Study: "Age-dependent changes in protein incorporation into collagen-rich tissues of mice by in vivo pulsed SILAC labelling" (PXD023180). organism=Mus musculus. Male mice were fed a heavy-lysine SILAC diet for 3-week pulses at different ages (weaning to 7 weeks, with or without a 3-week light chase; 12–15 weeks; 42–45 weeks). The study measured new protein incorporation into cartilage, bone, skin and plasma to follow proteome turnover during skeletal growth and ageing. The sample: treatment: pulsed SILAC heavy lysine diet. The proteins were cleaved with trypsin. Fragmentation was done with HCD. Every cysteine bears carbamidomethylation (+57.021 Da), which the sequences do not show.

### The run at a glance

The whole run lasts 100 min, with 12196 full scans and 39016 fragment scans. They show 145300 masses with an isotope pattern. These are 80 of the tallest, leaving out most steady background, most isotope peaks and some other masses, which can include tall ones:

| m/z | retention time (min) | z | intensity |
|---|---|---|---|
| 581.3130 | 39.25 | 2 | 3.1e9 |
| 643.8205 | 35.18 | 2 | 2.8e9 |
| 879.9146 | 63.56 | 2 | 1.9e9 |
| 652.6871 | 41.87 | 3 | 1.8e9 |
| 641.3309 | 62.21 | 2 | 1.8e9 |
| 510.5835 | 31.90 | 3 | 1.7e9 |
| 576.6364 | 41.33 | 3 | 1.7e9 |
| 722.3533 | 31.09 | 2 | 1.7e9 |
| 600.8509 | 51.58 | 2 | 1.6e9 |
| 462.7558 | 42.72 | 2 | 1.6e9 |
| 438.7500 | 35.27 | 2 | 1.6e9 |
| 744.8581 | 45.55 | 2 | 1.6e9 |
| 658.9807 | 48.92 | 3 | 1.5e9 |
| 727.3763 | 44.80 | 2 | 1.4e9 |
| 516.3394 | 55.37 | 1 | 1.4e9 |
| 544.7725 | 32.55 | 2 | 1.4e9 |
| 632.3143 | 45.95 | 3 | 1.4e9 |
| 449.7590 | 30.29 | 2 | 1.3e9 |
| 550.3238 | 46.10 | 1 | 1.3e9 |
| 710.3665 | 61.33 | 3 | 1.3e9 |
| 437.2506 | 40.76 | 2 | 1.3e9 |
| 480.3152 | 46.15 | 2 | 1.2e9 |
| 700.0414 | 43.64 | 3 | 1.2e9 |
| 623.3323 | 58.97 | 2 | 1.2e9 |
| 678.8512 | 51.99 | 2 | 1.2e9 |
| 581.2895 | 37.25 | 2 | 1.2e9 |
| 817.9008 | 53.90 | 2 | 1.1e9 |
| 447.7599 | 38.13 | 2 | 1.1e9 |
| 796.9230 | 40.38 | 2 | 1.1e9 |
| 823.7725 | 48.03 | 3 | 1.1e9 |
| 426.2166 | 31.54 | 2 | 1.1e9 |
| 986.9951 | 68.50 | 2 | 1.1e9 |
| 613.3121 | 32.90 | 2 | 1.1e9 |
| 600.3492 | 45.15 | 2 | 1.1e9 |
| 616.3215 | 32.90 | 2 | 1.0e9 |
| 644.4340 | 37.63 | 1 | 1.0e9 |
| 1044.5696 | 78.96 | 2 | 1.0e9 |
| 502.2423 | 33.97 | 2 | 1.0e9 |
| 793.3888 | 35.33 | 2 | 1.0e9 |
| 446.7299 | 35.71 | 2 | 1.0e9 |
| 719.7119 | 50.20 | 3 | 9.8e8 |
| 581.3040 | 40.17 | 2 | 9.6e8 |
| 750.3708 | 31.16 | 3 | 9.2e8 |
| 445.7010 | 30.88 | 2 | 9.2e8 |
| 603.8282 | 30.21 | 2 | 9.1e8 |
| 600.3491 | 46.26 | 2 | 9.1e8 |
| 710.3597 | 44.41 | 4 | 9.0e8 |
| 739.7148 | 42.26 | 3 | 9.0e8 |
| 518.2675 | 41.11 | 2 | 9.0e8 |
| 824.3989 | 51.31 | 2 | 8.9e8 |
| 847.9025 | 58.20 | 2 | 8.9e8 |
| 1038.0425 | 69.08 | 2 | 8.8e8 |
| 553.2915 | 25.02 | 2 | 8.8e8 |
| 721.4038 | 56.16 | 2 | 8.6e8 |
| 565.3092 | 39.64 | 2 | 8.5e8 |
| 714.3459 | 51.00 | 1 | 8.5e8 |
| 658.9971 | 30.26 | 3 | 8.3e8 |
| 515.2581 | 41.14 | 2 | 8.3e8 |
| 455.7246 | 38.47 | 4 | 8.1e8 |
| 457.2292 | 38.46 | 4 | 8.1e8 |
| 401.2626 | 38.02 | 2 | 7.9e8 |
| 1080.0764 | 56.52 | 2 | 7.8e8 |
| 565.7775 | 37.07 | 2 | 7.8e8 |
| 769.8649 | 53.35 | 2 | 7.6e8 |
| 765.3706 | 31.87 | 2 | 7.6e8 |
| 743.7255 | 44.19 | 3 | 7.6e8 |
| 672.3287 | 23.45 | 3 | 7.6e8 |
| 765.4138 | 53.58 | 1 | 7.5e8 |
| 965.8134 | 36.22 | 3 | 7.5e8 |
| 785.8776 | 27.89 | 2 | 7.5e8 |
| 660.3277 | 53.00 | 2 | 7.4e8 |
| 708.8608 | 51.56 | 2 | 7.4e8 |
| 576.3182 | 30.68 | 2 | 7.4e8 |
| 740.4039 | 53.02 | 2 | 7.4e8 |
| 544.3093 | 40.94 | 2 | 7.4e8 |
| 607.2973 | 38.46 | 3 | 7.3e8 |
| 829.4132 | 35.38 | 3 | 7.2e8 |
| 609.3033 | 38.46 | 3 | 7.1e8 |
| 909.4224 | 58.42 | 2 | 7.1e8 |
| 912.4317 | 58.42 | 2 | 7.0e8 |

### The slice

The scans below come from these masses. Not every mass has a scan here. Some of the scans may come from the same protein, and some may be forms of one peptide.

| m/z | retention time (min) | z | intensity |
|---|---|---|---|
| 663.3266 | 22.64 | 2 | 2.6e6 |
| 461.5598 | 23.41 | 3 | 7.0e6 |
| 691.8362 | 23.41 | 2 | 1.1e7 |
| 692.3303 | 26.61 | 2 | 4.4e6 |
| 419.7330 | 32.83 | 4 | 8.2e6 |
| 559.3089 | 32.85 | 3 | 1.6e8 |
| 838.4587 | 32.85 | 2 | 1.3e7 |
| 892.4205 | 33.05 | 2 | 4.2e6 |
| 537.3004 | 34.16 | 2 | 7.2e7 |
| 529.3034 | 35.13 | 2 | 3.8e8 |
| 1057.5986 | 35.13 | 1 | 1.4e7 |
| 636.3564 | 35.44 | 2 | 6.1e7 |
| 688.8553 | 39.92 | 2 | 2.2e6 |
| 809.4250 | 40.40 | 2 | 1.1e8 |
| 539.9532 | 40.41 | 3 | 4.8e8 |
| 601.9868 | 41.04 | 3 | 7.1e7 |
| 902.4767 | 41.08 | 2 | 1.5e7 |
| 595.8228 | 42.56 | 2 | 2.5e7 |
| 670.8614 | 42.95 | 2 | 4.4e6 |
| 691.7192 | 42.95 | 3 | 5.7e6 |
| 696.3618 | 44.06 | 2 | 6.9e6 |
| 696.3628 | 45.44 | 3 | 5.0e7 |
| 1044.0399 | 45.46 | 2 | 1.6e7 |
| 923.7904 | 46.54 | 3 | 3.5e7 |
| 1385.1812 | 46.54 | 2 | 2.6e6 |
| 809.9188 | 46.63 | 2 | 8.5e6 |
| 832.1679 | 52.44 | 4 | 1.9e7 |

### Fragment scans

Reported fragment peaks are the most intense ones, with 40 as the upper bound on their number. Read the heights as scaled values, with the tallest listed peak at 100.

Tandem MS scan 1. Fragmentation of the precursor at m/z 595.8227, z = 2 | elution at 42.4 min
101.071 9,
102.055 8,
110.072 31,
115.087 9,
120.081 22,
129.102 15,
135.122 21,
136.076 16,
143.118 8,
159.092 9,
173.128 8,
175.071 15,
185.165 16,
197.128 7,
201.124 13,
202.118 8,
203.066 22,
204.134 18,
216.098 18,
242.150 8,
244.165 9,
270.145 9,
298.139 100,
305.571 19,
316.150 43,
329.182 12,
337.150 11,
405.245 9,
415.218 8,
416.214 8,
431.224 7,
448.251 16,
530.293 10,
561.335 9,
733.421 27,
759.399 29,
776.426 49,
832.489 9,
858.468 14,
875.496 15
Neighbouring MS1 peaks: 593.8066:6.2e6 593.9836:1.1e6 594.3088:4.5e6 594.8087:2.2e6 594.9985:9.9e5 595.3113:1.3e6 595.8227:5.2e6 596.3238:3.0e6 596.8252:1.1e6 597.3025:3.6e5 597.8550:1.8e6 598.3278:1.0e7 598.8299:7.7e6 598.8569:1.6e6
Peptide: DSLVSQLSR[Deamidated]GK (confidence 90%)
Peak annotations: Imm-Q = 101.07; y1-H2O = 129.10; SL-CO internal = 173.13; a2 = 175.07; SL internal = 201.12; b2 = 203.07; y2 = 204.13; SQ internal = 216.10; QL internal = 242.15; b3-H2O = 298.14; b3 = 316.15; SQL internal = 329.18; b4 = 415.22; SQLS internal = 416.21; y4-NH3 = 431.22; y4 = 448.25; y5 = 561.34; y7-NH3 = 759.40; y7 = 776.43; y8-NH3 = 858.47; y8 = 875.50

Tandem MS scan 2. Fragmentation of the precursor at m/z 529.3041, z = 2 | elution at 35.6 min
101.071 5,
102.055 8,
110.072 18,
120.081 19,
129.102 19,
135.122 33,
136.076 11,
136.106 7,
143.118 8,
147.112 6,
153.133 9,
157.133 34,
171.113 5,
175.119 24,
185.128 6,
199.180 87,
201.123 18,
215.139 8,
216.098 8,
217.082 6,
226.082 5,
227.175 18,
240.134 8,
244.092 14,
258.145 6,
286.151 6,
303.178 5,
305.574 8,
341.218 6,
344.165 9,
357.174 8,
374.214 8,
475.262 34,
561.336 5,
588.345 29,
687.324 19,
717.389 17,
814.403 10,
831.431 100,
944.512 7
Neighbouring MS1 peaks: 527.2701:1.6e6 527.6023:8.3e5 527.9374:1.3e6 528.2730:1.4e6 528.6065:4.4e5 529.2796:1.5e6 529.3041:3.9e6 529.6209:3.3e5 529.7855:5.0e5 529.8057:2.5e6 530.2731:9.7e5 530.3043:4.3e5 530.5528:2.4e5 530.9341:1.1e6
Peptide: LINELTAQR (confidence 99%)
Peak annotations: Imm-Q = 101.07; Imm-E = 102.06; y1 = 175.12; a2 = 199.18; LT internal = 215.14; NE-CO internal = 216.10; NE-H2O internal = 226.08; b2 = 227.18; NE internal = 244.09; y2-NH3 = 286.15; y2 = 303.18; b3 = 341.22; INE internal = 357.17; y3 = 374.21; y4 = 475.26; y5 = 588.35; y6 = 717.39; y7-NH3 = 814.40; y7 = 831.43; y8 = 944.51

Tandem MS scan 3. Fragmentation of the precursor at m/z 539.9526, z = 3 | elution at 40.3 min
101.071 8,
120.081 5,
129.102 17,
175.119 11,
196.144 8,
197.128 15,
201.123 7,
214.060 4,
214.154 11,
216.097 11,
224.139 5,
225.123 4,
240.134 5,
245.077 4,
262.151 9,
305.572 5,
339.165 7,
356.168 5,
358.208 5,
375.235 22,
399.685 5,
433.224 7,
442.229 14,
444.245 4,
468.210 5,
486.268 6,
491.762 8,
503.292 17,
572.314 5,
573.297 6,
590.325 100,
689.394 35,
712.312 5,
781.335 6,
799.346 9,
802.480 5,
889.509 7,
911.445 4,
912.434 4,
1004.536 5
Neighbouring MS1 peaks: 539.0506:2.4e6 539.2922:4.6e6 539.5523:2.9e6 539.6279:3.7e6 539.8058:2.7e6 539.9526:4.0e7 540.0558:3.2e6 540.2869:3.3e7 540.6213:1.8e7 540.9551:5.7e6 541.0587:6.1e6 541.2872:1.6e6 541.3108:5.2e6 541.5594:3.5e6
Peptide: QLDEKDSLVSQLSR (confidence 99%)
Peak annotations: a1 = 101.07; y1 = 175.12; SL internal = 201.12; a2 = 214.15; SQ internal = 216.10; b2-H2O = 224.14; b2-NH3 = 225.12; DE internal = 245.08; y2 = 262.15; b3-H2O = 339.17; b6-H2O 2+ = 356.17; y3-NH3 = 358.21; y3 = 375.24; b7-H2O 2+ = 399.69; KDSL internal = 444.25; b4-H2O = 468.21; y4-NH3 = 486.27; y4 = 503.29; y5-H2O = 572.31; y5-NH3 = 573.30; y5 = 590.33; y6 = 689.39; b6-NH3 = 712.31; b7-NH3 = 799.35; y7 = 802.48; y8 = 889.51; b8-H2O = 911.45; b8-NH3 = 912.43; y9 = 1004.54

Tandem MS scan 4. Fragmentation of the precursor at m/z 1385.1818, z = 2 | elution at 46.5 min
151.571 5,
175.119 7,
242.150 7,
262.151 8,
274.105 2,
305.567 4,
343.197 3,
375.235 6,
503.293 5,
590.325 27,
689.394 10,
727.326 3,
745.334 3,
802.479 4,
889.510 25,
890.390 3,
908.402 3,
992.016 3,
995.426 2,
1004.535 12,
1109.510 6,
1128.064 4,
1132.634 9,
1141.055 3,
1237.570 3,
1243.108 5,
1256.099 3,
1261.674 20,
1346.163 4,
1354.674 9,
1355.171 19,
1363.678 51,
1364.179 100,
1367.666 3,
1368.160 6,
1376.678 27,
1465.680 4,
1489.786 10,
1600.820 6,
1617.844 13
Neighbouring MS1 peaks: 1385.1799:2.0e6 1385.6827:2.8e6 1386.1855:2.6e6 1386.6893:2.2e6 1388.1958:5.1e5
Relative to scan 3, the neutral mass is about 1151.51 Da heavier. Recurring here: that scan's y2, y3, y4, y5, y6, y7, y8 and y9.
Peptide: LQTESGEYSR[Deamidated]QLDEKDSLVSQLSR (confidence 90%)
Peak annotations: y1 = 175.12; b2 = 242.15; y2 = 262.15; ESG internal = 274.11; b3 = 343.20; y3 = 375.24; y4 = 503.29; y5 = 590.33; y6 = 689.39; b7-H2O = 727.33; b7 = 745.33; y7 = 802.48; y8 = 889.51; b8-H2O = 890.39; b8 = 908.40; b9 = 995.43; y9 = 1004.54; y10 = 1132.63; y20-NH3 2+ = 1141.06; y22-NH3 2+ = 1256.10; y11 = 1261.67; y13 = 1489.79; y14-NH3 = 1600.82; y14 = 1617.84

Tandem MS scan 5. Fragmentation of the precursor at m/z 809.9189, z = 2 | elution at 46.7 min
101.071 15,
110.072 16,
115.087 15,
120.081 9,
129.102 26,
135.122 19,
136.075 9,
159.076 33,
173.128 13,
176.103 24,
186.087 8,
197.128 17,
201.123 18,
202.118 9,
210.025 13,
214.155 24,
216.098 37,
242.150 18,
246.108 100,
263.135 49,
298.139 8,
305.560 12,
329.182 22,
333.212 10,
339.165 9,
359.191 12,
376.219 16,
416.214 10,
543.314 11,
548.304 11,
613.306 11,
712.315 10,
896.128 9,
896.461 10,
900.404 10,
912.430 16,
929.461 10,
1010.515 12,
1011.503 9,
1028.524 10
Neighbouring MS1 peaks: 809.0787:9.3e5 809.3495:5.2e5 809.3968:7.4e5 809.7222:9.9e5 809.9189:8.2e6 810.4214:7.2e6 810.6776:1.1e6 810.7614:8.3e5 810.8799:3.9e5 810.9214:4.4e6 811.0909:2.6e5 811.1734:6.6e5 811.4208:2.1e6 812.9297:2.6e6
Peptide: QLDEKDSLVSQLSR[Deamidated] (confidence 40%); alternatively other (confidence 60%)
Peak annotations: a1 = 101.07; y1-NH3 = 159.08; SL-CO internal = 173.13; y1 = 176.10; SL internal = 201.12; a2 = 214.16; SQ internal = 216.10; b2 = 242.15; y2-NH3 = 246.11; y2 = 263.14; a3 = 329.18; b3-H2O = 339.17; y3-NH3 = 359.19; y3 = 376.22; SQLS internal = 416.21; b11-H2O 2+ = 613.31; b6-NH3 = 712.32; b8-NH3 = 912.43; b8 = 929.46; b9-H2O = 1010.52; b9-NH3 = 1011.50; b9 = 1028.52

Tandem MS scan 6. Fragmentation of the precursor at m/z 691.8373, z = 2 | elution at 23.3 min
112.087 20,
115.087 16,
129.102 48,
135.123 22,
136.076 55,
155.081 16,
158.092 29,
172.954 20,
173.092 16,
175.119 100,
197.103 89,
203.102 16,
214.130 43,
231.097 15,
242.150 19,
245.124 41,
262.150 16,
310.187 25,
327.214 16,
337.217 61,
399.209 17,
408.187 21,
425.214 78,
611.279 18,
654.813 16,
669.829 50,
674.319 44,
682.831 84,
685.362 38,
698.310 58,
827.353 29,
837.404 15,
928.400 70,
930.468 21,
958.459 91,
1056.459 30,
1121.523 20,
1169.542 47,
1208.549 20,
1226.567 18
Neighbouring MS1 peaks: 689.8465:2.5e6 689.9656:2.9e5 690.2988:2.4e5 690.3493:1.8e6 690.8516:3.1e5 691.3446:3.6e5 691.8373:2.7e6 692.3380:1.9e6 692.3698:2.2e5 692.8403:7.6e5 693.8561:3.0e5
Peptide: GRLQTESGEYSR (confidence 99%)
Peak annotations: Imm-R-NH3 = 112.09; Imm-Y = 136.08; y1-NH3 = 158.09; y1 = 175.12; b2-NH3 = 197.10; TE-CO internal = 203.10; b2 = 214.13; TE internal = 231.10; LQ internal = 242.15; y2-NH3 = 245.12; y2 = 262.15; b3-NH3 = 310.19; b3 = 327.21; y3-NH3 = 408.19; y3 = 425.21; y5 = 611.28; y11-NH3 2+ = 654.81; p-H2O 2+ = 682.83; b6 = 685.36; y6 = 698.31; y7 = 827.35; y8 = 928.40; a9 = 930.47; b9 = 958.46; y9 = 1056.46; b10 = 1121.52; y10 = 1169.54; b11 = 1208.55

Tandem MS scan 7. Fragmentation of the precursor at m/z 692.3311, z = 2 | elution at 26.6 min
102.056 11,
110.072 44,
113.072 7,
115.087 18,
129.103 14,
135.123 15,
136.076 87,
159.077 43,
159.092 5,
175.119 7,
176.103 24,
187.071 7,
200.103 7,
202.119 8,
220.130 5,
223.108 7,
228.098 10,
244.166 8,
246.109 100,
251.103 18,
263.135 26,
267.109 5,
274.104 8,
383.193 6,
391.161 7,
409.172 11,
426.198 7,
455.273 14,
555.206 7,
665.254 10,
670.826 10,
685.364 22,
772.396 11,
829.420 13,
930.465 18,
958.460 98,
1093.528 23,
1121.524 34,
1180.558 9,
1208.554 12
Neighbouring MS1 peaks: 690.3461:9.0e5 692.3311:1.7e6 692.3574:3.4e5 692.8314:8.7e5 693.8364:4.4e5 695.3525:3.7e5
Relative to scan 6, this peptide measures about 0.99 Da heavier. Shared peaks include scan 6's b6, b9, b10 and b11. Shifted by that mass: scan 6's y1 to 176.10, y2 to 263.14, y3 to 426.20.
Peptide: GRLQTESGEYSR[Deamidated] (confidence 90%)
Peak annotations: Imm-E = 102.06; Imm-Y = 136.08; y1-NH3 = 159.08; y1 = 176.10; GE internal = 187.07; YS-CO internal = 223.11; y2-NH3 = 246.11; YS internal = 251.10; y2 = 263.14; ESG internal = 274.10; y3-NH3 = 409.17; y3 = 426.20; b4 = 455.27; b6 = 685.36; b7 = 772.40; b8 = 829.42; a9 = 930.47; b9 = 958.46; a10 = 1093.53; b10 = 1121.52; a11 = 1180.56; b11 = 1208.55

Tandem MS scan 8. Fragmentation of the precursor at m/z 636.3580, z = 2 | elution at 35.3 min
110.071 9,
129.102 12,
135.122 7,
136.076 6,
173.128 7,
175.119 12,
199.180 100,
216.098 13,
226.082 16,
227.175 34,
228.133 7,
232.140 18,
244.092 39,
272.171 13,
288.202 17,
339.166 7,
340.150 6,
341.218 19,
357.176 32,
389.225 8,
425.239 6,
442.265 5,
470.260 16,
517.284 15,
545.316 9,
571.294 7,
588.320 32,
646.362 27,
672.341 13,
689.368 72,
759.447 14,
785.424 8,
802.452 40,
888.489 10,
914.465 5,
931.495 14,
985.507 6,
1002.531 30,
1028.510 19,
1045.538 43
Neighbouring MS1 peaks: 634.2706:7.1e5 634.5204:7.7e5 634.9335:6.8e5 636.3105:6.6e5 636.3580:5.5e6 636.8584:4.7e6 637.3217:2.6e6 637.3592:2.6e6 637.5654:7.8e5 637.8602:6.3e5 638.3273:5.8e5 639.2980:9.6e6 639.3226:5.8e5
Relative to scan 2, the neutral mass is about 214.11 Da heavier. Recurring here: that scan's b2, b3 and y1. Shifted by that mass: scan 2's y2 to 517.28 (y4 here), y3 to 588.32 (y5 here), y4 to 689.37 (y6 here), y5 to 802.45 (y7 here), y6 to 931.50 (y8 here).
Peptide: LINELTAQR[Deamidated]GR (confidence 90%)
Peak annotations: y1 = 175.12; a2 = 199.18; NE-CO internal = 216.10; NE-H2O internal = 226.08; b2 = 227.18; IN internal = 228.13; y2 = 232.14; NE internal = 244.09; INE-H2O internal = 339.17; b3 = 341.22; INE internal = 357.18; y3 = 389.23; a4 = 442.27; b4 = 470.26; y4 = 517.28; y5-NH3 = 571.29; y5 = 588.32; y6-NH3 = 672.34; y6 = 689.37; y7-NH3 = 785.42; y7 = 802.45; y8-NH3 = 914.47; y8 = 931.50; y9-NH3 = 1028.51; y9 = 1045.54

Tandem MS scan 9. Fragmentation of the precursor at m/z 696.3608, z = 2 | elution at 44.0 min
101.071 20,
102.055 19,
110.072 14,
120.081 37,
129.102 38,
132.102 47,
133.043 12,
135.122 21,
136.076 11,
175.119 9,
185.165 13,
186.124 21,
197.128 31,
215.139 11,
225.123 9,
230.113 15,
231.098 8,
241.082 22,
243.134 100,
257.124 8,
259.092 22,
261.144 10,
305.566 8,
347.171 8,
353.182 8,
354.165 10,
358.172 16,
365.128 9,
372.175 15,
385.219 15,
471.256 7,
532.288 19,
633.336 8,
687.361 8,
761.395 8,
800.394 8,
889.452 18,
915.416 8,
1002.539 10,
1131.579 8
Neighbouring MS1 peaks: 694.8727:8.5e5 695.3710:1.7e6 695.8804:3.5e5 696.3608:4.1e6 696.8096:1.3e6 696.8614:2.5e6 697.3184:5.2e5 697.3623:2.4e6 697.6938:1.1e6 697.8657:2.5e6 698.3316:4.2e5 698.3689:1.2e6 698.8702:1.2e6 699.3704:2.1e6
Peptide: GKQAFTQQIEEL (confidence 99%)
Peak annotations: Imm-Q = 101.07; Imm-E = 102.06; Imm-F = 120.08; y1 = 132.10; b2 = 186.12; TQ internal = 230.11; EE-CO internal = 231.10; EE-H2O internal = 241.08; y2-H2O = 243.13; QQ internal = 257.12; EE internal = 259.09; y2 = 261.14; QAF internal = 347.17; TQQ internal = 358.17; y3-H2O = 372.18; b4 = 385.22; TQQI internal = 471.26; b5 = 532.29; b6 = 633.34; p-H2O 2+ = 687.36; b7 = 761.40; b8 = 889.45; b9 = 1002.54; b10 = 1131.58

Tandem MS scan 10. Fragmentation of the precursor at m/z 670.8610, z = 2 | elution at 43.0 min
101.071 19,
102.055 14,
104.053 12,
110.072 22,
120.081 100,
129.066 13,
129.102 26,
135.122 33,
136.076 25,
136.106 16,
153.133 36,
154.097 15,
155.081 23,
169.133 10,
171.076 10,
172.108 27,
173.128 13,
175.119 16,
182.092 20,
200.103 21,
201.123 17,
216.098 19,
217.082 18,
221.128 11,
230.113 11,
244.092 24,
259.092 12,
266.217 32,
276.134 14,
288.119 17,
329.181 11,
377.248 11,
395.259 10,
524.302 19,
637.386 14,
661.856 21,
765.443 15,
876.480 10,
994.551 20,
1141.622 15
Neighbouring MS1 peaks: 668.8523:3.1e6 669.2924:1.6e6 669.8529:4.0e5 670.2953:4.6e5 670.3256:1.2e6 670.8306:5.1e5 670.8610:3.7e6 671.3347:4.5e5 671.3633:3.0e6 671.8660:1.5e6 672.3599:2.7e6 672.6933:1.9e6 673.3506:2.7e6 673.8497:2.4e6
Peptide: QAFTQQIEELK[Label:13C(6)] (confidence 99%)
Peak annotations: a1 = 101.07; Imm-E = 102.06; Imm-F = 120.08; y1-H2O = 135.12; y1-NH3 = 136.11; y1 = 153.13; a2 = 172.11; b2-H2O = 182.09; b2 = 200.10; TQ internal = 230.11; EE internal = 259.09; y2 = 266.22; y3-H2O = 377.25; y3 = 395.26; y4 = 524.30; y5 = 637.39; p-H2O 2+ = 661.86; y6 = 765.44; y7-NH3 = 876.48; y8 = 994.55; y9 = 1141.62

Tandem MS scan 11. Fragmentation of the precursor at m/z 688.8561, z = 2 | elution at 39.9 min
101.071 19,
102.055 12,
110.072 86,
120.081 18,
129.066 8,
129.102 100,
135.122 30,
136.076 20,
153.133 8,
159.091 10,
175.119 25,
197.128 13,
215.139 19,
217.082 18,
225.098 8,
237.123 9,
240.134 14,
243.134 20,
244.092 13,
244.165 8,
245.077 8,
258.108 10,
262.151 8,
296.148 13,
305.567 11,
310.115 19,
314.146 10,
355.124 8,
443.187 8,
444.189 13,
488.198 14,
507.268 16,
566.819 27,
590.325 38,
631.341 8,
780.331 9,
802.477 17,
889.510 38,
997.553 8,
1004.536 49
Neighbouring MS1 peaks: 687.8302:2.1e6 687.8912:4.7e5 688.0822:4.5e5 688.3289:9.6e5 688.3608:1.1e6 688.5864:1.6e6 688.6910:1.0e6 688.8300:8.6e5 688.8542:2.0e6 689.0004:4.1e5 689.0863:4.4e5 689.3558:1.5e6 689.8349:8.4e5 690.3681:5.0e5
Against scan 3, this peptide measures about 241.14 Da lighter. Shared peaks include scan 3's y1, y2, y5, y7, y8 and y9.
Peptide: DEKDSLVSQLSR (confidence 99%)
Peak annotations: Imm-Q = 101.07; Imm-E = 102.06; y1 = 175.12; a2 = 217.08; b2 = 245.08; y2 = 262.15; b4 = 488.20; y10 2+ = 566.82; y5 = 590.33; y11 2+ = 631.34; y7 = 802.48; y8 = 889.51; y9 = 1004.54

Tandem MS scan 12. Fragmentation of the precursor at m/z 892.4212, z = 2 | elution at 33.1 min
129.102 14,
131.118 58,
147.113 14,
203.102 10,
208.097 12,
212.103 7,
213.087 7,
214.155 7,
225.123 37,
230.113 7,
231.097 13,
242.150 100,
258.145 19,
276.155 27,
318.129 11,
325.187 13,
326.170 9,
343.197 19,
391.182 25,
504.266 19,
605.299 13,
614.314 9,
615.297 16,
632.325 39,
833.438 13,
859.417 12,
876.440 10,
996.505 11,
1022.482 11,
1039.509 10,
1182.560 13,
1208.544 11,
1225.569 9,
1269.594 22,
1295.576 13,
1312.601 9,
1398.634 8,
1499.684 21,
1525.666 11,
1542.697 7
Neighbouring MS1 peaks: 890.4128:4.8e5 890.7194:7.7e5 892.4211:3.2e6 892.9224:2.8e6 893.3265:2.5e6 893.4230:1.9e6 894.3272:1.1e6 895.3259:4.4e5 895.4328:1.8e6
Compared with scan 4, the neutral mass is about 985.52 Da lighter. Recurring here: scan 4's b2 and b3. Shifted by that mass: scan 4's y10 to 147.11 (y1 here), y11 to 276.16 (y2 here), y13 to 504.27 (y4 here), y14 to 632.33 (y5 here).
Peptide: LQTESGEYSR[Deamidated]QLDEK (confidence 90%)
Peak annotations: y1-H2O = 129.10; y1 = 147.11; TE-CO internal = 203.10; QT-H2O internal = 212.10; TE-H2O internal = 213.09; a2 = 214.16; b2-NH3 = 225.12; QT internal = 230.11; TE internal = 231.10; b2 = 242.15; y2-H2O = 258.15; y2 = 276.16; TES internal = 318.13; b3-H2O = 325.19; b3-NH3 = 326.17; b3 = 343.20; y3 = 391.18; y4 = 504.27; y5-H2O = 614.31; y5-NH3 = 615.30; y5 = 632.33; y7-NH3 = 859.42; y7 = 876.44; y8-NH3 = 1022.48; y8 = 1039.51; y10-NH3 = 1208.54; y10 = 1225.57; y11-NH3 = 1295.58; y11 = 1312.60; y13-NH3 = 1525.67; y13 = 1542.70

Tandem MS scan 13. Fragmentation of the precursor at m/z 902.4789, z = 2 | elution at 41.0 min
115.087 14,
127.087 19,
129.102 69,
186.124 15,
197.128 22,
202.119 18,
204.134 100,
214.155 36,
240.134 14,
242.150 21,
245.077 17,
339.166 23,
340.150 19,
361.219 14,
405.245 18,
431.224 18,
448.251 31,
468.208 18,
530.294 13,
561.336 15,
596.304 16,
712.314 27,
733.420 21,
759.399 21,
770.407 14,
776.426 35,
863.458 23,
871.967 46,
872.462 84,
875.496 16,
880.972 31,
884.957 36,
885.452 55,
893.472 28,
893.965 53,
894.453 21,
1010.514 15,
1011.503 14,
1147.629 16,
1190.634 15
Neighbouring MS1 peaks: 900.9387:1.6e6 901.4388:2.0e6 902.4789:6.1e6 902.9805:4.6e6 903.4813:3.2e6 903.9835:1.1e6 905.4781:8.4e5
Against scan 1, this peptide measures about 613.31 Da heavier. The peaks in common include that scan's y2, y4, y5, y7 and y8.
Peptide: QLDEKDSLVSQLSR[Deamidated]GK (confidence 90%)
Peak annotations: y1-H2O = 129.10; y2-H2O = 186.12; y2 = 204.13; a2 = 214.16; b2 = 242.15; DE internal = 245.08; b3-H2O = 339.17; b3-NH3 = 340.15; y3 = 361.22; y4-NH3 = 431.22; y4 = 448.25; b4-H2O = 468.21; y5 = 561.34; b5-H2O = 596.30; b6-NH3 = 712.31; y7-NH3 = 759.40; y7 = 776.43; y8 = 875.50; p-H2O 2+ = 893.47; p-NH3 2+ = 893.97; b9-H2O = 1010.51; b9-NH3 = 1011.50; y11 = 1190.63

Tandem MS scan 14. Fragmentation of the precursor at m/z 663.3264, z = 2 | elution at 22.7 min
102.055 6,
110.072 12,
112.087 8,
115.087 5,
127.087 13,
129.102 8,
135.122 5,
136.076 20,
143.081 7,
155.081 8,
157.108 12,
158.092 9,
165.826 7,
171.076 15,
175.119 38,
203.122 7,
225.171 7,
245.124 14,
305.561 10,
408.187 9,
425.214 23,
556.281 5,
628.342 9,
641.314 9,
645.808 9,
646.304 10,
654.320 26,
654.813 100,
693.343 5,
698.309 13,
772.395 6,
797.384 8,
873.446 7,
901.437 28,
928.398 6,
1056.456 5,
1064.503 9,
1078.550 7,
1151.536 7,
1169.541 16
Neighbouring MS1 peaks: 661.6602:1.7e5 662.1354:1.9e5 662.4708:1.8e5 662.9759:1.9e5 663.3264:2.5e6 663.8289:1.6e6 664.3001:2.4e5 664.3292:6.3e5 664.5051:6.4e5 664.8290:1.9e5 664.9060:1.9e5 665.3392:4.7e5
Relative to scan 6, the neutral mass is about 57.02 Da lighter. Shared peaks include that scan's y1, y3, y6, y8, y9 and y10. Shifted by that mass: scan 6's b6 to 628.34 (b5 here), b9 to 901.44 (b8 here), b10 to 1064.50 (b9 here), b11 to 1151.54 (b10 here).
Peptide: RLQTESGEYSR (confidence 99%)
Peak annotations: Imm-E = 102.06; Imm-R-NH3 = 112.09; Imm-Y = 136.08; y1-H2O = 157.11; y1-NH3 = 158.09; y1 = 175.12; y2-NH3 = 245.12; y3-NH3 = 408.19; y3 = 425.21; b5 = 628.34; p-H2O 2+ = 654.32; p-NH3 2+ = 654.81; y6 = 698.31; b7 = 772.40; a8 = 873.45; b8 = 901.44; y8 = 928.40; y9 = 1056.46; b9 = 1064.50; b10 = 1151.54; y10 = 1169.54

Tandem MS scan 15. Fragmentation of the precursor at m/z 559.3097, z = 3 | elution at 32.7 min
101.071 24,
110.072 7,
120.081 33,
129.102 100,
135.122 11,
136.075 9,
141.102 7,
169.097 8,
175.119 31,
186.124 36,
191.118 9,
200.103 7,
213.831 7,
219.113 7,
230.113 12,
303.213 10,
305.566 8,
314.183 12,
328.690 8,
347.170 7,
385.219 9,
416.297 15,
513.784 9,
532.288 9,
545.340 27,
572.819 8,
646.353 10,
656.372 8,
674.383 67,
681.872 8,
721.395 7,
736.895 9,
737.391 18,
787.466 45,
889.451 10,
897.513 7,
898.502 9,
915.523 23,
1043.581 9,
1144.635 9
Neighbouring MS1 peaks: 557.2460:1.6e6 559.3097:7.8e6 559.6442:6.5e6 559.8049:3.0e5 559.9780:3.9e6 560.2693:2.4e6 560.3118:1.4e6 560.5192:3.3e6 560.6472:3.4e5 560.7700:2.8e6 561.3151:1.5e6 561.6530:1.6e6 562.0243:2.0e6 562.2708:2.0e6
Against scan 9, the neutral mass is about 284.20 Da heavier. The peaks in common include that scan's b2, b4, b5 and b8. Shifted by that mass: that scan's y1 to 416.30 (y3 here), y2 to 545.34 (y4 here).
Peptide: GKQAFTQQIEELKR (confidence 99%)
Peak annotations: Imm-Q = 101.07; Imm-F = 120.08; b2-NH3 = 169.10; y1 = 175.12; b2 = 186.12; AF-CO internal = 191.12; QA internal = 200.10; AF internal = 219.11; TQ internal = 230.11; y2 = 303.21; b3 = 314.18; y5-H2O 2+ = 328.69; QAF internal = 347.17; b4 = 385.22; y3 = 416.30; y8-NH3 2+ = 513.78; b5 = 532.29; y4 = 545.34; y9 2+ = 572.82; y10 2+ = 646.35; y5-H2O = 656.37; y5 = 674.38; y11 2+ = 681.87; y12-H2O 2+ = 736.90; y12-NH3 2+ = 737.39; y6 = 787.47; b8 = 889.45; y7-H2O = 897.51; y7-NH3 = 898.50; y7 = 915.52; y8 = 1043.58; y9 = 1144.64

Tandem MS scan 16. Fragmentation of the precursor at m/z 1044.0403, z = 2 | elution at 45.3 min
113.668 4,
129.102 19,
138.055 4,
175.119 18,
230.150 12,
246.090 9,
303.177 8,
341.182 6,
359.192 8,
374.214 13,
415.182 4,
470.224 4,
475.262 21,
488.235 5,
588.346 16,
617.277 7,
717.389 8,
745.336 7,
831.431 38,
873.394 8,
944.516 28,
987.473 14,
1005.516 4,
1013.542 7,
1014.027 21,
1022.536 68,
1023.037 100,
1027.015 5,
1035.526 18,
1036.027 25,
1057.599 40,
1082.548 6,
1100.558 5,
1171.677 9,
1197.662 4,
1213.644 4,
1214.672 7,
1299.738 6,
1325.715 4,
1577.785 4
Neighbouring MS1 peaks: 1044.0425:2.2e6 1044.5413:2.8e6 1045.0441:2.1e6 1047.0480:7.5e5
Relative to scan 2, this peptide measures about 1029.47 Da heavier. Shared peaks include that scan's y1, y2, y3, y4, y5, y6, y7 and y8.
Peptide: TKEEEQQR[Deamidated]LINELTAQR (confidence 90%)
Peak annotations: y1 = 175.12; b2 = 230.15; y2 = 303.18; b3-H2O = 341.18; b3 = 359.19; y3 = 374.21; b4-H2O = 470.22; y4 = 475.26; b4 = 488.24; y5 = 588.35; b5 = 617.28; y6 = 717.39; b6 = 745.34; y7 = 831.43; b7 = 873.39; y8 = 944.52; p-NH3 2+ = 1035.53; p-NH3 2+ isotope = 1036.03; y9 = 1057.60; y10-NH3 = 1197.66; y11-NH3 = 1325.72

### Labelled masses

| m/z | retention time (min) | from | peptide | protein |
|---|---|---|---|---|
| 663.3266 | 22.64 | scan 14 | RLQTESGEYSR | Myh1 |
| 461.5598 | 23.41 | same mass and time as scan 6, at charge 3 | GRLQTESGEYSR | Myh1 |
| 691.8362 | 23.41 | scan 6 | GRLQTESGEYSR | Myh1 |
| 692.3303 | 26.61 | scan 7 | GRLQTESGEYSR[Deamidated] | Myh1 |
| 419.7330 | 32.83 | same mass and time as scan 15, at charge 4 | GKQAFTQQIEELKR | Myh1 (or a close relative) |
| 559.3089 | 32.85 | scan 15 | GKQAFTQQIEELKR | Myh1 (or a close relative) |
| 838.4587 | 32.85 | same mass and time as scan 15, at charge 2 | GKQAFTQQIEELKR | Myh1 (or a close relative) |
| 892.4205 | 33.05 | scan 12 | LQTESGEYSR[Deamidated]QLDEK | Myh1 |
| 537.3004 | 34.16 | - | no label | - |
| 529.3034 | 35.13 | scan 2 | LINELTAQR | Myh1 (or a close relative) |
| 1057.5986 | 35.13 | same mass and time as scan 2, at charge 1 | LINELTAQR | Myh1 (or a close relative) |
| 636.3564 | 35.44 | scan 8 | LINELTAQR[Deamidated]GR | Myh1 |
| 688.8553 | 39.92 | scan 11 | DEKDSLVSQLSR | Myh1 |
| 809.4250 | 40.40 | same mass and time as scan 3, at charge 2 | QLDEKDSLVSQLSR | Myh1 |
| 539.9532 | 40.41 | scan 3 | QLDEKDSLVSQLSR | Myh1 |
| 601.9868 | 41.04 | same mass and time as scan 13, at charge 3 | QLDEKDSLVSQLSR[Deamidated]GK | Myh1 |
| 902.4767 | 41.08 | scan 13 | QLDEKDSLVSQLSR[Deamidated]GK | Myh1 |
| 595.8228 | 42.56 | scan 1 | DSLVSQLSR[Deamidated]GK | Myh1 |
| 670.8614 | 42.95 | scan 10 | QAFTQQIEELK[Label:13C(6)] | Myh1 (or a close relative) |
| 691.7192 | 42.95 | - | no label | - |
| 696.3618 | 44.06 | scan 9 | GKQAFTQQIEEL | Myh1 (or a close relative) |
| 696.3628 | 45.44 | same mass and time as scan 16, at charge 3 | TKEEEQQR[Deamidated]LINELTAQR | Myh1 |
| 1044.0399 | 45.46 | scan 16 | TKEEEQQR[Deamidated]LINELTAQR | Myh1 |
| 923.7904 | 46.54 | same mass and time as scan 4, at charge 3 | LQTESGEYSR[Deamidated]QLDEKDSLVSQLSR | Myh1 |
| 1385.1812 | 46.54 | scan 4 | LQTESGEYSR[Deamidated]QLDEKDSLVSQLSR | Myh1 |
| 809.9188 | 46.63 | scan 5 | QLDEKDSLVSQLSR[Deamidated] (only a guess) | Myh1, if the peptide is right |
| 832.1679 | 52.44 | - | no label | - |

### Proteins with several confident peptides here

- Scans 1, 2, 3, 4, 6, 7, 8, 9, 10, 11, 12, 13, 14, 15 and 16: 14 peptides of Myosin-1 (Myh1, Q5SX40). These scans cover residues 1268-1324 of its 1942 residues. 4 of the peptides could also come from a close relative. Scan 5 may belong here too.